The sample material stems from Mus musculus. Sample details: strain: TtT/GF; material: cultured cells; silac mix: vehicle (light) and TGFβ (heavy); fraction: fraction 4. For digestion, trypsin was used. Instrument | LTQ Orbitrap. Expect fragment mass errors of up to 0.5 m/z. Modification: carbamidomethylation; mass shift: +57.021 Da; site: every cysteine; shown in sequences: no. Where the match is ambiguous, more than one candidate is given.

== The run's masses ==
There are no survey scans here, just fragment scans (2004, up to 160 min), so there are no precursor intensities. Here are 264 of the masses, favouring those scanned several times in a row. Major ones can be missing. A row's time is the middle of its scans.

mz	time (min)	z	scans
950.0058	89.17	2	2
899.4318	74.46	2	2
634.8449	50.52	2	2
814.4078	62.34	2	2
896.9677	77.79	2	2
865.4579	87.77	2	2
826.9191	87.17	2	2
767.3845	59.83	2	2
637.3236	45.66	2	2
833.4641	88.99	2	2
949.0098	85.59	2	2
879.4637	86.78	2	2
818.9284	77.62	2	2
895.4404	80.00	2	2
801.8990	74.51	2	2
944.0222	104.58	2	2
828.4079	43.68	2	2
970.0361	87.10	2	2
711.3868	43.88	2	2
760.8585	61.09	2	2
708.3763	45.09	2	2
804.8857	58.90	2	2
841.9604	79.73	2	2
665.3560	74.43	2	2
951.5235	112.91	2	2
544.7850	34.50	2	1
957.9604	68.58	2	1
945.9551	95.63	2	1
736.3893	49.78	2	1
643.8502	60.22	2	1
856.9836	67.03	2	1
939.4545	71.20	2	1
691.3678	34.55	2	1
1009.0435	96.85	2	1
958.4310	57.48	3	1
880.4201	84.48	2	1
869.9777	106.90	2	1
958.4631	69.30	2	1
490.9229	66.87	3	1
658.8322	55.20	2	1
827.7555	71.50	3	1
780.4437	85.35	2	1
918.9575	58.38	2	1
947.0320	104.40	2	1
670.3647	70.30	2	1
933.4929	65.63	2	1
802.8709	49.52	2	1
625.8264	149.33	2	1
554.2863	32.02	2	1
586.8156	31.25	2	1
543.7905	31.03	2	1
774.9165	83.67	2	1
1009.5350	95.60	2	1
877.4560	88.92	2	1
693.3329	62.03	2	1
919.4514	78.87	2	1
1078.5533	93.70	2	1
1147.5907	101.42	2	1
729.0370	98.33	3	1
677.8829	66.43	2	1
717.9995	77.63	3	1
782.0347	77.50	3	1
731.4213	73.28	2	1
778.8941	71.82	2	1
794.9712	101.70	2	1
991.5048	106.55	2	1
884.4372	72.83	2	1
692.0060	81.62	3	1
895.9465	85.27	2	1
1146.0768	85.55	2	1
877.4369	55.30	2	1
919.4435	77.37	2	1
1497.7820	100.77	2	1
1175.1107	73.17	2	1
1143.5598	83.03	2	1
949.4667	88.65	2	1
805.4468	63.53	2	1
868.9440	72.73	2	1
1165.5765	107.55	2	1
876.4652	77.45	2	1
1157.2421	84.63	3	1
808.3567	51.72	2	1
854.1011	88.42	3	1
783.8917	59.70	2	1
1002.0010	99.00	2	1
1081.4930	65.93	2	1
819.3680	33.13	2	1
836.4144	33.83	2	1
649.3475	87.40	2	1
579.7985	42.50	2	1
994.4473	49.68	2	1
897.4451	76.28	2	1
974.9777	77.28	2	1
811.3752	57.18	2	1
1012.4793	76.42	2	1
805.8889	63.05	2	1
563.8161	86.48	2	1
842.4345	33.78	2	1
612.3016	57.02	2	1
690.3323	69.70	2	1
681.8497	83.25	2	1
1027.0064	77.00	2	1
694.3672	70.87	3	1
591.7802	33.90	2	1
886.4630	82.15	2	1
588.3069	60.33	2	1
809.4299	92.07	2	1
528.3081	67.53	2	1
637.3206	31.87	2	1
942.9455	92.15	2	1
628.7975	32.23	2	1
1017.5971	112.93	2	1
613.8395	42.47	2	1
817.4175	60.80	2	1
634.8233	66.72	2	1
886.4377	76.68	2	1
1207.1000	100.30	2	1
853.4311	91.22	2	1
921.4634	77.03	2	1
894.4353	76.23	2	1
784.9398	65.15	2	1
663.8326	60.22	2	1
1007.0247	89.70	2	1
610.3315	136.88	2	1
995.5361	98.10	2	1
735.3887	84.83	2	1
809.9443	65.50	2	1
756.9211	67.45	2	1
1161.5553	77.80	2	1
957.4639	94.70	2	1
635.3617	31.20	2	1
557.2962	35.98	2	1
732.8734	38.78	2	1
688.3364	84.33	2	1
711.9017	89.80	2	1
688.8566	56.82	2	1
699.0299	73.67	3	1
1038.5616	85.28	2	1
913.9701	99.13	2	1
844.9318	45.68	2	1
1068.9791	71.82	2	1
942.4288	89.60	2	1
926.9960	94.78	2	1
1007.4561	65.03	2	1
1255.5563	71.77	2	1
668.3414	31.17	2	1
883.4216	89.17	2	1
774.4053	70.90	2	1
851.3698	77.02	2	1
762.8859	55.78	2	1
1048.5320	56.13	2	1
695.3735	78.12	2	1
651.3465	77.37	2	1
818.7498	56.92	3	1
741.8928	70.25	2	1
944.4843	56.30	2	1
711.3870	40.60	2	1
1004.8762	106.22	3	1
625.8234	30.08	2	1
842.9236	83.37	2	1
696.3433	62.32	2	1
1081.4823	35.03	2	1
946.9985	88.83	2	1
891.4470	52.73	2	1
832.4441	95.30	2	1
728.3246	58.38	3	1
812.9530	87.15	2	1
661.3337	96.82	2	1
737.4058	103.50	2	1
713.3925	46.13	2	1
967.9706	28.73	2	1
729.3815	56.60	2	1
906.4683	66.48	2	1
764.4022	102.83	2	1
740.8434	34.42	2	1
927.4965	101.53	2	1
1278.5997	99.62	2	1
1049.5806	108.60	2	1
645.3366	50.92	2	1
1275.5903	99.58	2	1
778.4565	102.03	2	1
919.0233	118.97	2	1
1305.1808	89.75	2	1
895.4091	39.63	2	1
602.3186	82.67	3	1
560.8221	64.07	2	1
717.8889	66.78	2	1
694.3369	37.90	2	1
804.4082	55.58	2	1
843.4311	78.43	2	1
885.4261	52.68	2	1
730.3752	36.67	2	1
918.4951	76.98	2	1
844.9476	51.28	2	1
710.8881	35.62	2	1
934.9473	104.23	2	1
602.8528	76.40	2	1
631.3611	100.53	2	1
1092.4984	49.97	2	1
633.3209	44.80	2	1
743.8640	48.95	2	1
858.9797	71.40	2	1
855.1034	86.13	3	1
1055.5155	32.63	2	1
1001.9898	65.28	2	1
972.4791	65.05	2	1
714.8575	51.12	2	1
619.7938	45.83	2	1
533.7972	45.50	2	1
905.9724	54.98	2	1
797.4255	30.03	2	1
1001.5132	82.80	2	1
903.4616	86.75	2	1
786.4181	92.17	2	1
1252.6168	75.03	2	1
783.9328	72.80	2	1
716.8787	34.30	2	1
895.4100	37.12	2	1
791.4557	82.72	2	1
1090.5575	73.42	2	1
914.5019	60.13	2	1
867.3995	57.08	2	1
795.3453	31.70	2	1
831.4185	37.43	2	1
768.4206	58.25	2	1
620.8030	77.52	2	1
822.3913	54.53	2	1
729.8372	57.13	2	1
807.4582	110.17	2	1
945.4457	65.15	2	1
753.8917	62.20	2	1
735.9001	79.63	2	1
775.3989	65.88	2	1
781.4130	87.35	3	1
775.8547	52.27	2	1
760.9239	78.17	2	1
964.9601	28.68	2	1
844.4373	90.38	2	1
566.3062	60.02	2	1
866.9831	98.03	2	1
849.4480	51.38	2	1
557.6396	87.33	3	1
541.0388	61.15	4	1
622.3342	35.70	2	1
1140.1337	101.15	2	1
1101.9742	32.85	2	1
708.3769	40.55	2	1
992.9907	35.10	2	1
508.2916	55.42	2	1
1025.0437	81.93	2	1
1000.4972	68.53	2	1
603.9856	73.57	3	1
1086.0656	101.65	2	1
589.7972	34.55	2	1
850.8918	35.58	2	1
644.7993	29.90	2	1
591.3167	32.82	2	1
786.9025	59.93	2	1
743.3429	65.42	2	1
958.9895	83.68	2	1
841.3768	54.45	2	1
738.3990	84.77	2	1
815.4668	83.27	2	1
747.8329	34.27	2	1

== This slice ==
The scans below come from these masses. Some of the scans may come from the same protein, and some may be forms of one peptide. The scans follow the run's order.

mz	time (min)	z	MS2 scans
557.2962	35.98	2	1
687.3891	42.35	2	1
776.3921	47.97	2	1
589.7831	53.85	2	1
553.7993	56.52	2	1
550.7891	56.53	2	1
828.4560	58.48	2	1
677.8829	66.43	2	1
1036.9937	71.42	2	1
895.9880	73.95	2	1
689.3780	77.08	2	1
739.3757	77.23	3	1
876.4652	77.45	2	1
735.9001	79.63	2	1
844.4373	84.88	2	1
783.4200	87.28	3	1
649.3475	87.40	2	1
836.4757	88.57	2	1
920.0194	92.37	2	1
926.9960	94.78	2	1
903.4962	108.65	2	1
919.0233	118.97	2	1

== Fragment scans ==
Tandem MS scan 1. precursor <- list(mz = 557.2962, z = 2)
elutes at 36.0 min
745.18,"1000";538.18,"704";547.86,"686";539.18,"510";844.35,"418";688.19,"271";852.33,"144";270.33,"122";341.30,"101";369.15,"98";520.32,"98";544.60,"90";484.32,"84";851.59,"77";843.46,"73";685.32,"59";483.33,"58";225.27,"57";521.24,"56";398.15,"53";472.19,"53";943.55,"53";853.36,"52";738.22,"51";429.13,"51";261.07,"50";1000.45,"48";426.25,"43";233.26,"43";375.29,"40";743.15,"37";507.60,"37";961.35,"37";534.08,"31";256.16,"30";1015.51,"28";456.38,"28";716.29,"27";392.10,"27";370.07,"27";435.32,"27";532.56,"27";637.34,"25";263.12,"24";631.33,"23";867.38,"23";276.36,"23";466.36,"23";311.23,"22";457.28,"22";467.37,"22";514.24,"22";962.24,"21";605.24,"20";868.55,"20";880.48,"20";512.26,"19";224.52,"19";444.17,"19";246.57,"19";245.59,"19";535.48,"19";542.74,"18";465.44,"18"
Best match: IGVVGGSDFEK[Label:13C(6)]
Assignment confidence: confident
Also possible: none found
Fragment assignments: 270.33 = b3, 341.30 = a4, 369.15 = b4, 370.07 = b4 13C, 426.25 = b5, 429.13 = y3, 483.33 = b6, 547.86 = prec-H2O++, 631.33 = y5, 685.32 = b8, 688.19 = y6, 745.18 = y7, 844.35 = y8, 961.35 = b10, 962.24 = b10 13C, 1000.45 = y10

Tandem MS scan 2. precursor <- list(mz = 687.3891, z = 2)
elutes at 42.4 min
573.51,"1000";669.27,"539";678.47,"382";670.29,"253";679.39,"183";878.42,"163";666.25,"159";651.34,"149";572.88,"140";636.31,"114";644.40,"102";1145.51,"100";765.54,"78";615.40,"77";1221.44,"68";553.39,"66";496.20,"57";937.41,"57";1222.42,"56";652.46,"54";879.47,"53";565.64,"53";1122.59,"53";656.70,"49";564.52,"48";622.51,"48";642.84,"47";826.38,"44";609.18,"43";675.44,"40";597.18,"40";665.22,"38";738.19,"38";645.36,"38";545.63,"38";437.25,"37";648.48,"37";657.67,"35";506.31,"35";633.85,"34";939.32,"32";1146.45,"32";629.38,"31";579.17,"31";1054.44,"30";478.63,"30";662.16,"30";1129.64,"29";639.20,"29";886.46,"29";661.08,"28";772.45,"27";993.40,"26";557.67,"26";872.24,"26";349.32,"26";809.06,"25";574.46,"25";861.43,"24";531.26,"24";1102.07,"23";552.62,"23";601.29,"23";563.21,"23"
Best match: VEPAVIEAQNAVK[Label:13C(6)]
Assignment confidence: confident
Also possible: none found
Fragment assignments: 437.25 = y4, 496.20 = b5, 573.51 = y11++, 609.18 = b6, 636.31 = y6, 678.47 = prec-H2O++, 861.43 = y8-NH3, 878.42 = y8, 879.47 = y8 13C, 937.41 = b9, 1122.59 = b11, 1145.51 = y11, 1146.45 = y11 13C, 1221.44 = b12, 1222.42 = b12 13C

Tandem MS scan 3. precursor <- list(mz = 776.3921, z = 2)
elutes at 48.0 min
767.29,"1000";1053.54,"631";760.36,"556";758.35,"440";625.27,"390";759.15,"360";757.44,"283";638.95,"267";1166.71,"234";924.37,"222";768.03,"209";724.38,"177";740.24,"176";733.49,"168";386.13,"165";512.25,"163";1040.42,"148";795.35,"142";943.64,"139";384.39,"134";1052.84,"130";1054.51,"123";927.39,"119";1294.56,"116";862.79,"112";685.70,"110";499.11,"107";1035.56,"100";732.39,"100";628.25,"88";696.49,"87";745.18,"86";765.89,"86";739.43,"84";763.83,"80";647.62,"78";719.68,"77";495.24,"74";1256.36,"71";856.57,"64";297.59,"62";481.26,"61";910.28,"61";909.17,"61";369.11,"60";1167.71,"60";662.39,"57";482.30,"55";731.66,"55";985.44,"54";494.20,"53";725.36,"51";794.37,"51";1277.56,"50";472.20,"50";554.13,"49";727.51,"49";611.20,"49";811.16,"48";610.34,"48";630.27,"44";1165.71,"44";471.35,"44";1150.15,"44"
Best match: CPQIEEAVIQSGSK[Label:13C(6)]
Assignment confidence: confident
Also possible: none found
Fragment assignments: 369.11 = b3-NH3, 384.39 = y4, 386.13 = b3, 471.35 = a4, 481.26 = b4-H2O, 494.20 = y5-H2O, 495.24 = y5-NH3, 499.11 = b4, 512.25 = y5, 610.34 = b5-H2O, 611.20 = b5-NH3, 625.27 = y6, 628.25 = b5, 638.95 = y12-H2O++, 696.49 = y13++, 724.38 = y7, 725.36 = y7 13C, 739.43 = b6-H2O, 740.24 = b6-NH3, 757.44 = b6, 767.29 = prec-H2O++, 795.35 = y8, 811.16 = b7-NH3, 910.28 = b8-NH3, 924.37 = y9, 927.39 = b8, 1035.56 = y10-H2O, 1040.42 = b9, 1053.54 = y10, 1054.51 = y10 13C, 1166.71 = y11, 1167.71 = y11 13C, 1277.56 = y12-NH3, 1294.56 = y12 or b12-H2O

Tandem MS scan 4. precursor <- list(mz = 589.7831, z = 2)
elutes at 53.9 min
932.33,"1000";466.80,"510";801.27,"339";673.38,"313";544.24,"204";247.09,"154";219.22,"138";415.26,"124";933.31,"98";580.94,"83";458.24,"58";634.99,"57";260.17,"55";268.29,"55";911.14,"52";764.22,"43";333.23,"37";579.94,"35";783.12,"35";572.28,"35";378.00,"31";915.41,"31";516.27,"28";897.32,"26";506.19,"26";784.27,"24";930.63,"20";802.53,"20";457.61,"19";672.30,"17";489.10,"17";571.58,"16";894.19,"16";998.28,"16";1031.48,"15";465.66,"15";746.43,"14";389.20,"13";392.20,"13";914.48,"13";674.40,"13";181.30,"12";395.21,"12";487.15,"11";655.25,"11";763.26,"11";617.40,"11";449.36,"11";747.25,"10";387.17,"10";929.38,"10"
Best match: FVMQEEFSR[Label:13C(6)]
Assignment confidence: confident
Also possible: none found
Fragment assignments: 219.22 = a2, 247.09 = b2, 268.29 = y2, 378.00 = b3, 415.26 = y3, 466.80 = y7++, 506.19 = b4, 516.27 = y8++, 544.24 = y4, 580.94 = prec-H2O++, 634.99 = b5, 673.38 = y5, 674.40 = y5 13C, 764.22 = b6, 783.12 = y6-H2O, 801.27 = y6, 911.14 = b7, 915.41 = y7-NH3, 932.33 = y7, 933.31 = y7 13C

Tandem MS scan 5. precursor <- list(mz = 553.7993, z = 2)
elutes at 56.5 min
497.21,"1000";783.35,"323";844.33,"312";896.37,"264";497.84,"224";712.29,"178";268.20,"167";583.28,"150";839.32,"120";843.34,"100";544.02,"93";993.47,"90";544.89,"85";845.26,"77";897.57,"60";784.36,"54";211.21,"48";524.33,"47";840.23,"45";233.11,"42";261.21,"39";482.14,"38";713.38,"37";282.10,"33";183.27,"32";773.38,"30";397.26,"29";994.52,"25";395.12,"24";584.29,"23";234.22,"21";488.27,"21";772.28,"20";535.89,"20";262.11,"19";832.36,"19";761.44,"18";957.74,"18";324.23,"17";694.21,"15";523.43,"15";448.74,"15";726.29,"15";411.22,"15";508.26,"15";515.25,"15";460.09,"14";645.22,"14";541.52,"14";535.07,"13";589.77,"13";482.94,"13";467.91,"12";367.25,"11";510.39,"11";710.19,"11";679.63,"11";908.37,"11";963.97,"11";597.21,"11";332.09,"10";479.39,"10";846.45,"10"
Best match: IPLAEWESR[Label:13C(6)]
Assignment confidence: confident
Also possible: none found
Fragment assignments: 183.27 = a2, 211.21 = b2, 268.20 = y2, 395.12 = b4, 397.26 = y3, 488.27 = y8-H2O++, 497.21 = y8++, 524.33 = b5, 583.28 = y4, 584.29 = y4 13C, 712.29 = y5, 713.38 = y5 13C, 783.35 = y6, 784.36 = y6 13C, 839.32 = b7, 840.23 = b7 13C, 896.37 = y7, 897.57 = y7 13C, 993.47 = y8, 994.52 = y8 13C

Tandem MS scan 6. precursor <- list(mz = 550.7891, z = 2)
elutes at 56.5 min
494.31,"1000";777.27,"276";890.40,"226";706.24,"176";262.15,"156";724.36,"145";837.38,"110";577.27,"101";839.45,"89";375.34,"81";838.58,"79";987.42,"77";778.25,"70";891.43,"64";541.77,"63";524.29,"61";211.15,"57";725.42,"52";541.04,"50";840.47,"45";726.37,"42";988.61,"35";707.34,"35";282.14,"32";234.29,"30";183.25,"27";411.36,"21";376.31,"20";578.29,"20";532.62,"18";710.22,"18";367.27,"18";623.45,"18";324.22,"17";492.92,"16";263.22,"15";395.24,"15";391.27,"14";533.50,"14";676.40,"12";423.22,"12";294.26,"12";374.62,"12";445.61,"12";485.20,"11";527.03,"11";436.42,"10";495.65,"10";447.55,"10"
Compared with scan 5, this peptide measures about 6.02 Da lighter. Shared peaks include that scan's b2, b4, b5 and b7. Shifted by that mass: that scan's y2 to 262.15, y4 to 577.27, y5 to 706.24, y6 to 777.27, y7 to 890.40.
Best match: IPLAEWESR
Assignment confidence: confident
Also possible: none found
Fragment assignments: 183.25 = a2, 211.15 = b2, 262.15 = y2, 395.24 = b4, 494.31 = y8++, 524.29 = b5, 541.77 = prec-H2O++, 577.27 = y4, 578.29 = y4 13C, 706.24 = y5, 707.34 = y5 13C, 777.27 = y6, 778.25 = y6 13C, 839.45 = b7, 840.47 = b7 13C, 890.40 = y7, 891.43 = y7 13C, 987.42 = y8, 988.61 = y8 13C

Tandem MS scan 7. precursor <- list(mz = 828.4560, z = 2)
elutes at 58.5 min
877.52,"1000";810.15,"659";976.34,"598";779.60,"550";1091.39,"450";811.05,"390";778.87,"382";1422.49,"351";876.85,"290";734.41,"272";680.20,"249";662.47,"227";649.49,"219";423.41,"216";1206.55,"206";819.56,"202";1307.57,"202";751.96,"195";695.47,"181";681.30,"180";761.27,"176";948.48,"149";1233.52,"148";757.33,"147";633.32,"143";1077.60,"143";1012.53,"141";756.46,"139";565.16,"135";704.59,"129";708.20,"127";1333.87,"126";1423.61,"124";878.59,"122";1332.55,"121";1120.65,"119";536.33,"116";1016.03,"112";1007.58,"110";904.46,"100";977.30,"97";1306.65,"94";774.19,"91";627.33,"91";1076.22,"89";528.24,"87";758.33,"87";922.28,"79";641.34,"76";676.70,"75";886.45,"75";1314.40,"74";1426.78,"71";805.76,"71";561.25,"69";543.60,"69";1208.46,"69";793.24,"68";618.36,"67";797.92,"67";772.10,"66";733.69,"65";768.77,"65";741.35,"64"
Best match: VK[Label:13C(6)]DTDDVPMILVGNK[Label:13C(6)]
Assignment confidence: confident
Also possible: none found
Fragment assignments: 423.41 = y4, 536.33 = y5, 565.16 = b5, 649.49 = y6, 680.20 = b6, 695.47 = b13++, 761.27 = b7-H2O, 778.87 = y14++, 819.56 = prec-H2O++, 877.52 = y8, 878.59 = y8 13C, 976.34 = y9, 977.30 = y9 13C, 1007.58 = b9, 1091.39 = y10, 1120.65 = b10, 1206.55 = y11, 1233.52 = b11, 1307.57 = y12, 1332.55 = b12, 1422.49 = y13, 1423.61 = y13 13C

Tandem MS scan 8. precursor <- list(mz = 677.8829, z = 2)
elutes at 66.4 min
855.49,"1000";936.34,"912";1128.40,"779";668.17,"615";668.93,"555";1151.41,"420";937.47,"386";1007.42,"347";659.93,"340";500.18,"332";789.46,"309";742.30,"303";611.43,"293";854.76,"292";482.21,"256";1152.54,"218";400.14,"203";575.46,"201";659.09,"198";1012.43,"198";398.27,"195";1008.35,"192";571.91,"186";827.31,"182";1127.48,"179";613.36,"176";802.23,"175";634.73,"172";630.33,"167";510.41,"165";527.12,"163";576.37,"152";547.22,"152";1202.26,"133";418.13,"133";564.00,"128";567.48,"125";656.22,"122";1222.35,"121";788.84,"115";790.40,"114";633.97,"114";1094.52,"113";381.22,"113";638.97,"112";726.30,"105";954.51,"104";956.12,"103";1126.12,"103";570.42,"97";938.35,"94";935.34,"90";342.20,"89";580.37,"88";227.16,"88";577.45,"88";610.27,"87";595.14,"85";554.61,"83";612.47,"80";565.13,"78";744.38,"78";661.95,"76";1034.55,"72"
Best match: IISSVIMTEDIK[Label:13C(6)]
Assignment confidence: confident
Also possible: none found
Fragment assignments: 227.16 = b2, 381.22 = y3, 482.21 = b5-H2O, 500.18 = b5, 510.41 = y4, 611.43 = y5, 612.47 = y5 13C, 613.36 = b6, 726.30 = b7-H2O, 742.30 = y6, 744.38 = b7, 827.31 = b8-H2O, 855.49 = y7, 954.51 = y8, 1128.40 = y10

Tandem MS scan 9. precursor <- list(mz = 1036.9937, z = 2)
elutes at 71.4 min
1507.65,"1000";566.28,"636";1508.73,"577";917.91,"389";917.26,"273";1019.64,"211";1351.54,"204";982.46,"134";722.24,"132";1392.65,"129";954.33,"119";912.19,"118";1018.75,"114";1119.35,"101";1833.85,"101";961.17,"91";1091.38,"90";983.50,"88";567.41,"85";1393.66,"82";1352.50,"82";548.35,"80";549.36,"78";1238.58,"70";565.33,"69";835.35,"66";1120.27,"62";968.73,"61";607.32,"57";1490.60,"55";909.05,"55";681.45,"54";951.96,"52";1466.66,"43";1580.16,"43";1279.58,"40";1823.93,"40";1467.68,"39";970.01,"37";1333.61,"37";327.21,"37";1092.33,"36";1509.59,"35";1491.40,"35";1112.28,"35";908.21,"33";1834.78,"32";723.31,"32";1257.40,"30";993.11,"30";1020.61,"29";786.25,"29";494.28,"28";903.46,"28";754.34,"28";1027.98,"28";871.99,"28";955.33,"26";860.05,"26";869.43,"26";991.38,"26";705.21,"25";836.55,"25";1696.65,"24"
Best match: HLNEIDLFHCIDPNDSK[Label:13C(6)]
Assignment confidence: confident
Also possible: none found
Fragment assignments: 494.28 = b4, 548.35 = y5-H2O, 566.28 = y5, 567.41 = y5 13C, 607.32 = b5, 681.45 = y6, 705.21 = b6-NH3, 722.24 = b6, 723.31 = b6 13C, 835.35 = b7, 836.55 = b7 13C, 912.19 = y15++, 917.91 = b15++, 954.33 = y8, 955.33 = y8 13C, 961.17 = b16++, 982.46 = b8, 983.50 = b8 13C, 1027.98 = prec-H2O++, 1091.38 = y9, 1092.33 = y9 13C, 1119.35 = b9, 1120.27 = b9 13C, 1238.58 = y10, 1279.58 = b10, 1333.61 = y11-H2O, 1351.54 = y11, 1352.50 = y11 13C, 1392.65 = b11, 1393.66 = b11 13C, 1466.66 = y12, 1467.68 = y12 13C, 1490.60 = b12-NH3, 1507.65 = b12, 1508.73 = b12 13C, 1833.85 = b15, 1834.78 = b15 13C

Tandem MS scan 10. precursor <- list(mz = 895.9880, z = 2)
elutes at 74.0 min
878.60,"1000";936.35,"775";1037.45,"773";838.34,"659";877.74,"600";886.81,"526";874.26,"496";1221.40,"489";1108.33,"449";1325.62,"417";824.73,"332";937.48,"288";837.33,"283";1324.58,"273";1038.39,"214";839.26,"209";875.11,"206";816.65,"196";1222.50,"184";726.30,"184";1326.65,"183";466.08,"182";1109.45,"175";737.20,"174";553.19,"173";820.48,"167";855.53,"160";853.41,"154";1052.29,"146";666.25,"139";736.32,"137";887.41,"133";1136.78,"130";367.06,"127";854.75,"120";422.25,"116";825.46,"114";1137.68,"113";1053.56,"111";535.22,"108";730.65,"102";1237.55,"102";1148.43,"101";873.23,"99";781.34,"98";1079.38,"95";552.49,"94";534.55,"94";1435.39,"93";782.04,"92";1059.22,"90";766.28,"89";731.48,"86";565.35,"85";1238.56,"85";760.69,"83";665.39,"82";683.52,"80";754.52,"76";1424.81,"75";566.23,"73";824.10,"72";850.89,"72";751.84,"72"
Best match: QQVTILATPLPEESMK[Label:13C(6)]
Assignment confidence: probable
Also possible: none found
Fragment assignments: 553.19 = b5-NH3, 665.39 = b6-H2O, 666.25 = b6-NH3, 683.52 = b6, 726.30 = y6 or a7, 736.32 = b7-H2O, 737.20 = b7-NH3, 754.52 = b7, 837.33 = b8-H2O, 838.34 = b8-NH3, 855.53 = b8, 886.81 = prec-H2O++, 936.35 = y8, 937.48 = y8 13C, 1037.45 = y9, 1038.39 = y9 13C, 1108.33 = y10, 1109.45 = y10 13C, 1221.40 = y11, 1222.50 = y11 13C

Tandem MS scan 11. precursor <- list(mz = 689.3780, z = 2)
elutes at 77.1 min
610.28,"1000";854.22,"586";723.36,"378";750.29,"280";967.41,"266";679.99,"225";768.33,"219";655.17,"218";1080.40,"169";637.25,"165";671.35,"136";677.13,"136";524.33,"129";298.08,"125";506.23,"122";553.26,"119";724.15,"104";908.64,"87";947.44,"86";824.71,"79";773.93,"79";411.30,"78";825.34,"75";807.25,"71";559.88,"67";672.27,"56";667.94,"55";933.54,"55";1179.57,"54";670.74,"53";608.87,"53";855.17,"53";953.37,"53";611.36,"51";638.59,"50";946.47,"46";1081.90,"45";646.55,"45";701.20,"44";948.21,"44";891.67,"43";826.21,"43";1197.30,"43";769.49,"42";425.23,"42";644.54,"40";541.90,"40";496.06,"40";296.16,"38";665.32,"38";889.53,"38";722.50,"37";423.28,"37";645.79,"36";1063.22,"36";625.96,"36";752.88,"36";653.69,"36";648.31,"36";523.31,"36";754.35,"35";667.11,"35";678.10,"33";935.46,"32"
Best match: TPVLLMLGQEDR[Label:13C(6)]
Assignment confidence: confident
Also possible: none found
Fragment assignments: 296.16 = y2, 298.08 = b3, 411.30 = b4, 425.23 = y3, 506.23 = b5-H2O, 524.33 = b5, 553.26 = y4, 610.28 = y5, 611.36 = y5 13C, 637.25 = b6-H2O, 655.17 = b6, 723.36 = y6, 750.29 = b7-H2O, 768.33 = b7, 769.49 = b7 13C, 807.25 = b8-H2O, 825.34 = b8, 826.21 = b8 13C, 854.22 = y7, 855.17 = y7 13C, 935.46 = b9-H2O, 953.37 = b9, 967.41 = y8, 1080.40 = y9

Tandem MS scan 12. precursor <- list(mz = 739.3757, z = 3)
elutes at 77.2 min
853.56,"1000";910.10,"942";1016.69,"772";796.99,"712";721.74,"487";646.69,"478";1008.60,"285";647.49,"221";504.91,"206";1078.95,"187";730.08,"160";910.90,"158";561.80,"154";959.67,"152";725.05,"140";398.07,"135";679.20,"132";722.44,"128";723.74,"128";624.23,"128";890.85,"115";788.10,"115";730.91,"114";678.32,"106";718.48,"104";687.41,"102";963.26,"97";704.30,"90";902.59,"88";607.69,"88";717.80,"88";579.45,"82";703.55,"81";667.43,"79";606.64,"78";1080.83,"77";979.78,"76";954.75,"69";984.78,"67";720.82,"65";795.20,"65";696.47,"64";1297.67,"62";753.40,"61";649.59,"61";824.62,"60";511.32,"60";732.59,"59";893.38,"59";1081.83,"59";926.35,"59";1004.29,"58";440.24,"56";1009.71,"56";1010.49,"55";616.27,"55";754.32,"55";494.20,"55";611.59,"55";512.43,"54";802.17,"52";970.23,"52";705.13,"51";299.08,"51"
Best match: AINVLLEGNPDTHSWEMVGK[Label:13C(6)]
Assignment confidence: confident
Also possible: none found
Fragment assignments: 299.08 = b3, 398.07 = b4, 440.24 = y4, 494.20 = b5-NH3, 624.23 = b6, 646.69 = y11++, 678.32 = y18+++, 704.30 = y12++, 722.44 = b14-H2O++, 732.59 = y13++, 753.40 = b7, 796.99 = y14++, 853.56 = y15++, 910.10 = y16++, 954.75 = b17++, 959.67 = y17++, 1016.69 = y18++

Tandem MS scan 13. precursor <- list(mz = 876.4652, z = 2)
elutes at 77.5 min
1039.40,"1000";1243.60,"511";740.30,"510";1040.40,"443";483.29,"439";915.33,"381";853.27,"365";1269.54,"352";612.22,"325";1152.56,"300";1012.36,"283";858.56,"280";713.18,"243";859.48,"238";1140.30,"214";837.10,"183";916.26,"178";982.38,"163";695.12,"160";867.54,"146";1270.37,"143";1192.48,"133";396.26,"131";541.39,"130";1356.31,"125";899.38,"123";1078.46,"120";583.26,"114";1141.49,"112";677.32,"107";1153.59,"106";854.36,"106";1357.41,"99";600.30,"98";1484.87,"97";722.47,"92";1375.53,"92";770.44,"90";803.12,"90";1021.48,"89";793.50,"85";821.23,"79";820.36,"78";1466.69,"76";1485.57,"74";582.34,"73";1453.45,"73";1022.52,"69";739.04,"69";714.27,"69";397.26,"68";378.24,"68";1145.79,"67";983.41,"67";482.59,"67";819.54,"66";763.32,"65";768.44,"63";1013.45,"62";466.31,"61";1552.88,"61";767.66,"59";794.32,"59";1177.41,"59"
Best match: AQVTSLLGELQESQSR[Label:13C(6)]
Assignment confidence: confident
Also possible: none found
Fragment assignments: 378.24 = y3-H2O, 396.26 = y3, 466.31 = y4-NH3, 483.29 = y4, 582.34 = b6-H2O, 583.26 = b6-NH3, 600.30 = b6, 612.22 = y5, 695.12 = b7-H2O, 713.18 = b7, 714.27 = b7 13C, 740.30 = y6, 770.44 = b8, 853.27 = y7, 854.36 = y7 13C, 867.54 = prec-H2O++, 899.38 = b9, 982.38 = y8, 983.41 = y8 13C, 1012.36 = b10, 1013.45 = b10 13C, 1021.48 = y9-H2O, 1039.40 = y9, 1040.40 = y9 13C, 1140.30 = b11, 1141.49 = b11 13C, 1152.56 = y10, 1153.59 = y10 13C, 1269.54 = b12, 1270.37 = b12 13C, 1466.69 = b14-H2O, 1484.87 = b14, 1552.88 = y14

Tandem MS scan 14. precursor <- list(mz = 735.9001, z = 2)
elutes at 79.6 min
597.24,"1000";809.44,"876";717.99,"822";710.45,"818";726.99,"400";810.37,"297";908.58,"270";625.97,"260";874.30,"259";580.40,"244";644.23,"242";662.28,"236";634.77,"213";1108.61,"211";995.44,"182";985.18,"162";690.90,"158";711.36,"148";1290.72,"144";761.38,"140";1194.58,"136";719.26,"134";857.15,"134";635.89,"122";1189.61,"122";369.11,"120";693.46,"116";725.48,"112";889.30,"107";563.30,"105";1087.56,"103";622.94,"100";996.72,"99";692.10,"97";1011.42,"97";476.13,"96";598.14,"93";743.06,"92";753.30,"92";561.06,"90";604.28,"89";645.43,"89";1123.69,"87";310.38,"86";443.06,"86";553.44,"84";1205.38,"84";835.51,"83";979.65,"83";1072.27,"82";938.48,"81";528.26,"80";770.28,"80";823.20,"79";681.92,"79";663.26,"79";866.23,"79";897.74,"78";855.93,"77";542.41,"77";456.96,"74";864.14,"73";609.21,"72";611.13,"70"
Best match: EAFQSVVLPAFEK[Label:13C(6)]
Assignment confidence: confident
Also possible: none found
Fragment assignments: 476.13 = b4, 563.30 = b5, 597.24 = y5, 598.14 = y5 13C, 644.23 = b6-H2O, 645.43 = b6-H2O 13C, 662.28 = b6, 663.26 = b6 13C, 693.46 = y6-NH3, 710.45 = y6, 711.36 = y6 13C, 726.99 = prec-H2O++, 761.38 = b7, 809.44 = y7, 810.37 = y7 13C, 874.30 = b8, 908.58 = y8, 995.44 = y9, 1123.69 = y10, 1189.61 = b11

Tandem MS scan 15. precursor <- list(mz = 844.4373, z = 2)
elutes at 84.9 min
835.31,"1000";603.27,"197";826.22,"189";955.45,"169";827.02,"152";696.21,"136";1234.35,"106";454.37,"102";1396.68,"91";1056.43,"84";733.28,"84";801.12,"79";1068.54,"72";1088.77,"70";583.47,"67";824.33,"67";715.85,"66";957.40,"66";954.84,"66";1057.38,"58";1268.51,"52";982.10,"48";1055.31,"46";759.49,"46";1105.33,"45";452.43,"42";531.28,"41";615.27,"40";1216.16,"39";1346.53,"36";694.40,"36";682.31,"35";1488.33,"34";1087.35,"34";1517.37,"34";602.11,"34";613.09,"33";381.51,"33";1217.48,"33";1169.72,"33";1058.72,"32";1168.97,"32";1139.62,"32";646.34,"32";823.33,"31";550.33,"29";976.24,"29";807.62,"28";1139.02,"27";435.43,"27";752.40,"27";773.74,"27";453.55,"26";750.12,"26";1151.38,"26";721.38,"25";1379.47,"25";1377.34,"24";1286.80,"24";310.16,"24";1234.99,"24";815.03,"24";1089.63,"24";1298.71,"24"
Best match: QYQEALMQLESTLK[Label:13C(6)]
Assignment confidence: confident
Also possible: none found
Fragment assignments: 454.37 = y4, 531.28 = b4-H2O, 583.47 = y5, 602.11 = b5-H2O, 603.27 = b5-NH3, 696.21 = y6, 733.28 = b6, 824.33 = y7, 835.31 = prec-H2O++, 955.45 = y8, 1068.54 = y9, 1087.35 = b9-H2O, 1105.33 = b9, 1139.62 = y10, 1217.48 = b10-NH3, 1234.35 = b10, 1268.51 = y11, 1396.68 = y12

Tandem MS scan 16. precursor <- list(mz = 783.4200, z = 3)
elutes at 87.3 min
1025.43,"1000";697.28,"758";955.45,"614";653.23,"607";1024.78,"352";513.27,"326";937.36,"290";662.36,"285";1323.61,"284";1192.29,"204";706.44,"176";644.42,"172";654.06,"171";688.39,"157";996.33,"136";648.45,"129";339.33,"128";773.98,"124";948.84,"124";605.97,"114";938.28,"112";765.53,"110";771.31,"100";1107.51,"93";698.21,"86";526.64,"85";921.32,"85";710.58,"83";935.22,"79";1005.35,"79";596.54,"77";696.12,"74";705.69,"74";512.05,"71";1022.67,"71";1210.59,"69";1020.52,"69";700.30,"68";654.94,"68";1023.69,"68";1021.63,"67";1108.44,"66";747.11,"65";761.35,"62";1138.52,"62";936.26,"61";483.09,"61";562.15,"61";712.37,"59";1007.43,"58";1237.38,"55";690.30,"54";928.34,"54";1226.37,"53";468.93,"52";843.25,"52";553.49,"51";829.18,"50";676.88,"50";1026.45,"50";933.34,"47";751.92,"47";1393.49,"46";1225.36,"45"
Best match: ASGPGLNTTGVPASLPVEFTIDAK[Label:13C(6)]
Assignment confidence: confident
Also possible: none found
Fragment assignments: 339.33 = y3, 483.09 = b6, 513.27 = y9++, 526.64 = b12++, 562.15 = b13++, 605.97 = b14++, 653.23 = b15-H2O++, 662.36 = b15++, 688.39 = y13-H2O++, 697.28 = y13++, 700.30 = y6, 710.58 = b16++, 747.11 = y14++, 771.31 = a9, 829.18 = y7, 928.34 = y8, 933.34 = y18++, 937.36 = b11-H2O, 938.28 = b11-H2O 13C, 948.84 = b20++, 955.45 = b11, 996.33 = b21-H2O++, 1007.43 = y9-H2O, 1025.43 = y9, 1026.45 = y9 13C, 1138.52 = y10, 1210.59 = b14, 1323.61 = b15

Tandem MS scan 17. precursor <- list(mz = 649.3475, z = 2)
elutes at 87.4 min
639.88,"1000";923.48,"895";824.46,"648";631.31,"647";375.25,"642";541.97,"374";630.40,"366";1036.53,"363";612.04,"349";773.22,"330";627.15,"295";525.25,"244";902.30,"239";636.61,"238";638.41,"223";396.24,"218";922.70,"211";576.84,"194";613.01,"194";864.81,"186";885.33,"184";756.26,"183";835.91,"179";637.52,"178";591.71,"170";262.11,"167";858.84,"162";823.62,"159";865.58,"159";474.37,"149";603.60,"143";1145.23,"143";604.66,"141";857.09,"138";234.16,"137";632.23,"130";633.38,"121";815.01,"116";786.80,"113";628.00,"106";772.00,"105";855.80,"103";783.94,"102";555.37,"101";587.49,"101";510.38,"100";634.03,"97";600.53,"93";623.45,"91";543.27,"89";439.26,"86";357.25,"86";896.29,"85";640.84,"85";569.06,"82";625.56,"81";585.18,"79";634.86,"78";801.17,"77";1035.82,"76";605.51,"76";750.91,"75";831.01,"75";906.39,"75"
Best match: NFIVWLEDQK[Label:13C(6)]
Assignment confidence: confident
Also possible: none found
Fragment assignments: 234.16 = a2, 262.11 = b2, 357.25 = b3-H2O, 375.25 = b3, 396.24 = y3, 474.37 = b4, 525.25 = y4, 638.41 = y5, 639.88 = prec-H2O++, 824.46 = y6, 906.39 = y7-NH3, 923.48 = y7, 1036.53 = y8

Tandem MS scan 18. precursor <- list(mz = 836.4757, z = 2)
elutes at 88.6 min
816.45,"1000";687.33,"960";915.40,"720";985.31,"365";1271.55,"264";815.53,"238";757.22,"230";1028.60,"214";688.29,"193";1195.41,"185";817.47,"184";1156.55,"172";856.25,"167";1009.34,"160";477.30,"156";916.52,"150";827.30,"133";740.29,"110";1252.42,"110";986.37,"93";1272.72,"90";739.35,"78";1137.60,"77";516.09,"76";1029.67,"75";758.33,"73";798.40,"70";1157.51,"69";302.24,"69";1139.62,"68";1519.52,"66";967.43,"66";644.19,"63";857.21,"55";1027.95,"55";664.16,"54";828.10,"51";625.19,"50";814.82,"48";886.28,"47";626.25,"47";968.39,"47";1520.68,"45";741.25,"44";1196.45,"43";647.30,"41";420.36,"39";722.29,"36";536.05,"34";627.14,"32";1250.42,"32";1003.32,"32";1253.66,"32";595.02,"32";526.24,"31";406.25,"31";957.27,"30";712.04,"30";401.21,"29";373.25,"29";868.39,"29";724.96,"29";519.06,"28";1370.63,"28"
Best match: MGLVDQLVEPLGPGIK[Label:13C(6)]
Assignment confidence: confident
Also possible: none found
Fragment assignments: 401.21 = b4, 477.30 = y5, 516.09 = b5, 644.19 = b6, 687.33 = y7, 688.29 = y7 13C, 739.35 = b7-H2O, 740.29 = b7-NH3, 741.25 = b7-NH3 13C, 757.22 = b7, 758.33 = b7 13C, 798.40 = y8-H2O, 816.45 = y8, 817.47 = y8 13C, 827.30 = prec-H2O++, 856.25 = b8, 857.21 = b8 13C, 915.40 = y9, 916.52 = y9 13C, 967.43 = b9-H2O, 985.31 = b9, 986.37 = b9 13C, 1028.60 = y10, 1029.67 = y10 13C, 1139.62 = y11-NH3, 1156.55 = y11, 1157.51 = y11 13C, 1195.41 = b11, 1196.45 = b11 13C, 1252.42 = b12, 1271.55 = y12, 1272.72 = y12 13C, 1370.63 = y13

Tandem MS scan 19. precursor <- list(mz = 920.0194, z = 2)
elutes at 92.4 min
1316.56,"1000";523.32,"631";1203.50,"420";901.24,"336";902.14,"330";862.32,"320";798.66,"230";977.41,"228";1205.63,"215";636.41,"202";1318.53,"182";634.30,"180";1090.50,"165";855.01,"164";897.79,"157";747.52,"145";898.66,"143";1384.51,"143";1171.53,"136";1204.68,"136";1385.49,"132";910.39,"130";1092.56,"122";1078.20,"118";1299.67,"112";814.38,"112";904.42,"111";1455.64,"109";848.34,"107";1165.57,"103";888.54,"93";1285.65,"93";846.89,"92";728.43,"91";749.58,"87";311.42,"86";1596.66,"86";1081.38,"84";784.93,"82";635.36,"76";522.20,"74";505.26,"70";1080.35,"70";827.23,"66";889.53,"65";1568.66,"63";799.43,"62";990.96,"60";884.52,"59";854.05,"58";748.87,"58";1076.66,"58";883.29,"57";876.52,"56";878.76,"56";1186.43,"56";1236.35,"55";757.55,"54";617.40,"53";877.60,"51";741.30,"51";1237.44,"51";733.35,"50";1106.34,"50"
Best match: NGVIHLIDEVLIPDSAK[Label:13C(6)]
Assignment confidence: confident
Also possible: none found
Fragment assignments: 505.26 = y5-H2O, 523.32 = y5, 617.40 = b6-NH3, 634.30 = b6, 635.36 = b6 13C, 636.41 = y6, 728.43 = y13++, 747.52 = b7, 749.58 = y7, 784.93 = y14++, 848.34 = y8, 854.05 = y16-H2O++, 862.32 = b8, 977.41 = y9, 1090.50 = b10, 1092.56 = y10, 1186.43 = b11-NH3, 1203.50 = b11, 1204.68 = b11 13C, 1205.63 = y11, 1299.67 = b12-NH3, 1316.56 = b12, 1318.53 = y12, 1455.64 = y13, 1568.66 = y14

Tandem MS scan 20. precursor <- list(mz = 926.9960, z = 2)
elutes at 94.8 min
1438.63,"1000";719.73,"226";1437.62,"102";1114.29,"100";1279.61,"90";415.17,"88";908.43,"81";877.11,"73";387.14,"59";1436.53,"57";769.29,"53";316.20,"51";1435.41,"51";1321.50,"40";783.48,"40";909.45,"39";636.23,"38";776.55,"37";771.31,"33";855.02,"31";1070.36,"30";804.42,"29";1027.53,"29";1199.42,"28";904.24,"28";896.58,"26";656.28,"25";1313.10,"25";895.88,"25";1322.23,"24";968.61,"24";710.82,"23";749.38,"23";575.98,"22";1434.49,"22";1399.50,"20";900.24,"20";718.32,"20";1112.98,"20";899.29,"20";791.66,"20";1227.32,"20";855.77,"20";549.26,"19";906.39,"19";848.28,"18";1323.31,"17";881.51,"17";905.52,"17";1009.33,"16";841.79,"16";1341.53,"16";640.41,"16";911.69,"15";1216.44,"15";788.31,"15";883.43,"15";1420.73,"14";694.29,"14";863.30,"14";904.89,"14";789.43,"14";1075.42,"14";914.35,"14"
Best match: LMAVPNLSMLETVDSVK[Label:13C(6)]
Assignment confidence: confident
Also possible: none found
Fragment assignments: 316.20 = b3, 387.14 = a4, 415.17 = b4, 636.23 = y6-H2O, 719.73 = y13++, 769.29 = y14++, 783.48 = y7, 896.58 = y8, 1027.53 = y9, 1070.36 = b10, 1114.29 = y10, 1199.42 = b11, 1399.50 = b13, 1438.63 = y13

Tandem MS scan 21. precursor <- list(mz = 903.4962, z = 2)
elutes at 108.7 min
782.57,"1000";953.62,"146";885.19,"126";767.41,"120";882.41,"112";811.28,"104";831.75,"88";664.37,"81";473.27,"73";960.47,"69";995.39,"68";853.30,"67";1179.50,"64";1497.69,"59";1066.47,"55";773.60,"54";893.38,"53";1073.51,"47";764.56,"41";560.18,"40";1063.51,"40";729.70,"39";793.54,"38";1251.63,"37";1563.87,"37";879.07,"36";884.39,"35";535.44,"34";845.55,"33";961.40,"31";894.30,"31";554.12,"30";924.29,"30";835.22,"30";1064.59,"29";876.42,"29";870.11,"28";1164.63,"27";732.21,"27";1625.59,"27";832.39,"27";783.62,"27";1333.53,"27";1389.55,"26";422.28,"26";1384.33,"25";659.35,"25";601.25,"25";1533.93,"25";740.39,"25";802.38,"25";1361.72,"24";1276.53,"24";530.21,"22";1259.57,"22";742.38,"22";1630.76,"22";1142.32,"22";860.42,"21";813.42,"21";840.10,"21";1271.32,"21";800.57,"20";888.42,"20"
Best match: GSQPAGELLAAFELIQR[Label:13C(6)]
Assignment confidence: confident
Also possible: none found
Fragment assignments: 422.28 = y3, 535.44 = y4, 664.37 = y5, 740.39 = b8, 767.41 = y14++, 811.28 = y6, 831.75 = y15++, 835.22 = b9-H2O, 853.30 = b9, 882.41 = y7, 924.29 = b10, 953.62 = y8, 995.39 = b11, 1066.47 = y9, 1179.50 = y10, 1497.69 = b15

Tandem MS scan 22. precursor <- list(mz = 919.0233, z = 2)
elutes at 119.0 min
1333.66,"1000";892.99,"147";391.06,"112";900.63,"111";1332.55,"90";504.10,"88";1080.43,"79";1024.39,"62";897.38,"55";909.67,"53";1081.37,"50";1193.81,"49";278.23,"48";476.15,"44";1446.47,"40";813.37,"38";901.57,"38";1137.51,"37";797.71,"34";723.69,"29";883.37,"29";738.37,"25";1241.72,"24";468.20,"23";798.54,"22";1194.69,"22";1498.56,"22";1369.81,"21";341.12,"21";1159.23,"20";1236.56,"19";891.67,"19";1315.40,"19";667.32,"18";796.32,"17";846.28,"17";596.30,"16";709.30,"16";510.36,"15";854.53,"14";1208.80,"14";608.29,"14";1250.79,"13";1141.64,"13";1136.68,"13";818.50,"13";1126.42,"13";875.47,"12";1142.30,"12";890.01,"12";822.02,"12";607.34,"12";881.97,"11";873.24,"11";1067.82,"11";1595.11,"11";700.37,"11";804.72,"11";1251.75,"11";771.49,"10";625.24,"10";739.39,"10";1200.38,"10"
Best match: YNIIPVLSDILQESVK[Label:13C(6)]
Assignment confidence: confident
Also possible: none found
Fragment assignments: 278.23 = b2, 391.06 = b3, 468.20 = y4, 476.15 = a4, 504.10 = b4, 723.69 = y13++, 813.37 = b7, 883.37 = b8-NH3, 900.63 = b8, 901.57 = b8 13C, 1024.39 = y9, 1137.51 = y10, 1241.72 = b11, 1333.66 = y12, 1369.81 = b12, 1498.56 = b13

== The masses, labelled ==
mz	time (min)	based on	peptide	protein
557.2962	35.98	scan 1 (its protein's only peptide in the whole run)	IGVVGGSDFEK[Label:13C(6)]	Pmm2 (rests on one peptide)
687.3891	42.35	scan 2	VEPAVIEAQNAVK[Label:13C(6)]	Dync1h1
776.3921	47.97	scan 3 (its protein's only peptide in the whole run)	CPQIEEAVIQSGSK[Label:13C(6)]	Gnl3 (rests on one peptide)
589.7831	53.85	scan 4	FVMQEEFSR[Label:13C(6)]	Pdia3
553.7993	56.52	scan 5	IPLAEWESR[Label:13C(6)]	Uqcrc1
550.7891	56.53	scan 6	IPLAEWESR	Uqcrc1
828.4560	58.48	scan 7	VK[Label:13C(6)]DTDDVPMILVGNK[Label:13C(6)]	Rap1b
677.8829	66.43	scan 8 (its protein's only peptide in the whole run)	IISSVIMTEDIK[Label:13C(6)]	Eif4g1 (rests on one peptide)
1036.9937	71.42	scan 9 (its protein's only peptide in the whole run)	HLNEIDLFHCIDPNDSK[Label:13C(6)]	Ptges3 (rests on one peptide)
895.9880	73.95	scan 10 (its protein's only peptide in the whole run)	QQVTILATPLPEESMK[Label:13C(6)]	Stx4 (rests on one peptide)
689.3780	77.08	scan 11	TPVLLMLGQEDR[Label:13C(6)]	Apeh
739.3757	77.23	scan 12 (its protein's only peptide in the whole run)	AINVLLEGNPDTHSWEMVGK[Label:13C(6)]	Ubap2l (rests on one peptide)
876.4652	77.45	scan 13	AQVTSLLGELQESQSR[Label:13C(6)]	Ikbkg
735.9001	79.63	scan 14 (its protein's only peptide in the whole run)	EAFQSVVLPAFEK[Label:13C(6)]	Edc4 (rests on one peptide)
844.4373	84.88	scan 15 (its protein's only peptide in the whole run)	QYQEALMQLESTLK[Label:13C(6)]	Cyp20a1 (rests on one peptide)
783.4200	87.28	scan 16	ASGPGLNTTGVPASLPVEFTIDAK[Label:13C(6)]	Flna
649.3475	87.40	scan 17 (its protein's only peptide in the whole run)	NFIVWLEDQK[Label:13C(6)]	RTRAF (rests on one peptide)
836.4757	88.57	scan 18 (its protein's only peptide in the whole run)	MGLVDQLVEPLGPGIK[Label:13C(6)]	Hadha (rests on one peptide)
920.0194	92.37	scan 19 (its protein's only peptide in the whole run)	NGVIHLIDEVLIPDSAK[Label:13C(6)]	Postn (rests on one peptide)
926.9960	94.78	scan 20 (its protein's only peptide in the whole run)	LMAVPNLSMLETVDSVK[Label:13C(6)]	Plpbp (rests on one peptide)
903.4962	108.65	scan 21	GSQPAGELLAAFELIQR[Label:13C(6)]	Dysf
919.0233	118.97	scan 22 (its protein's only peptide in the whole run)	YNIIPVLSDILQESVK[Label:13C(6)]	Atp6v1h (rests on one peptide)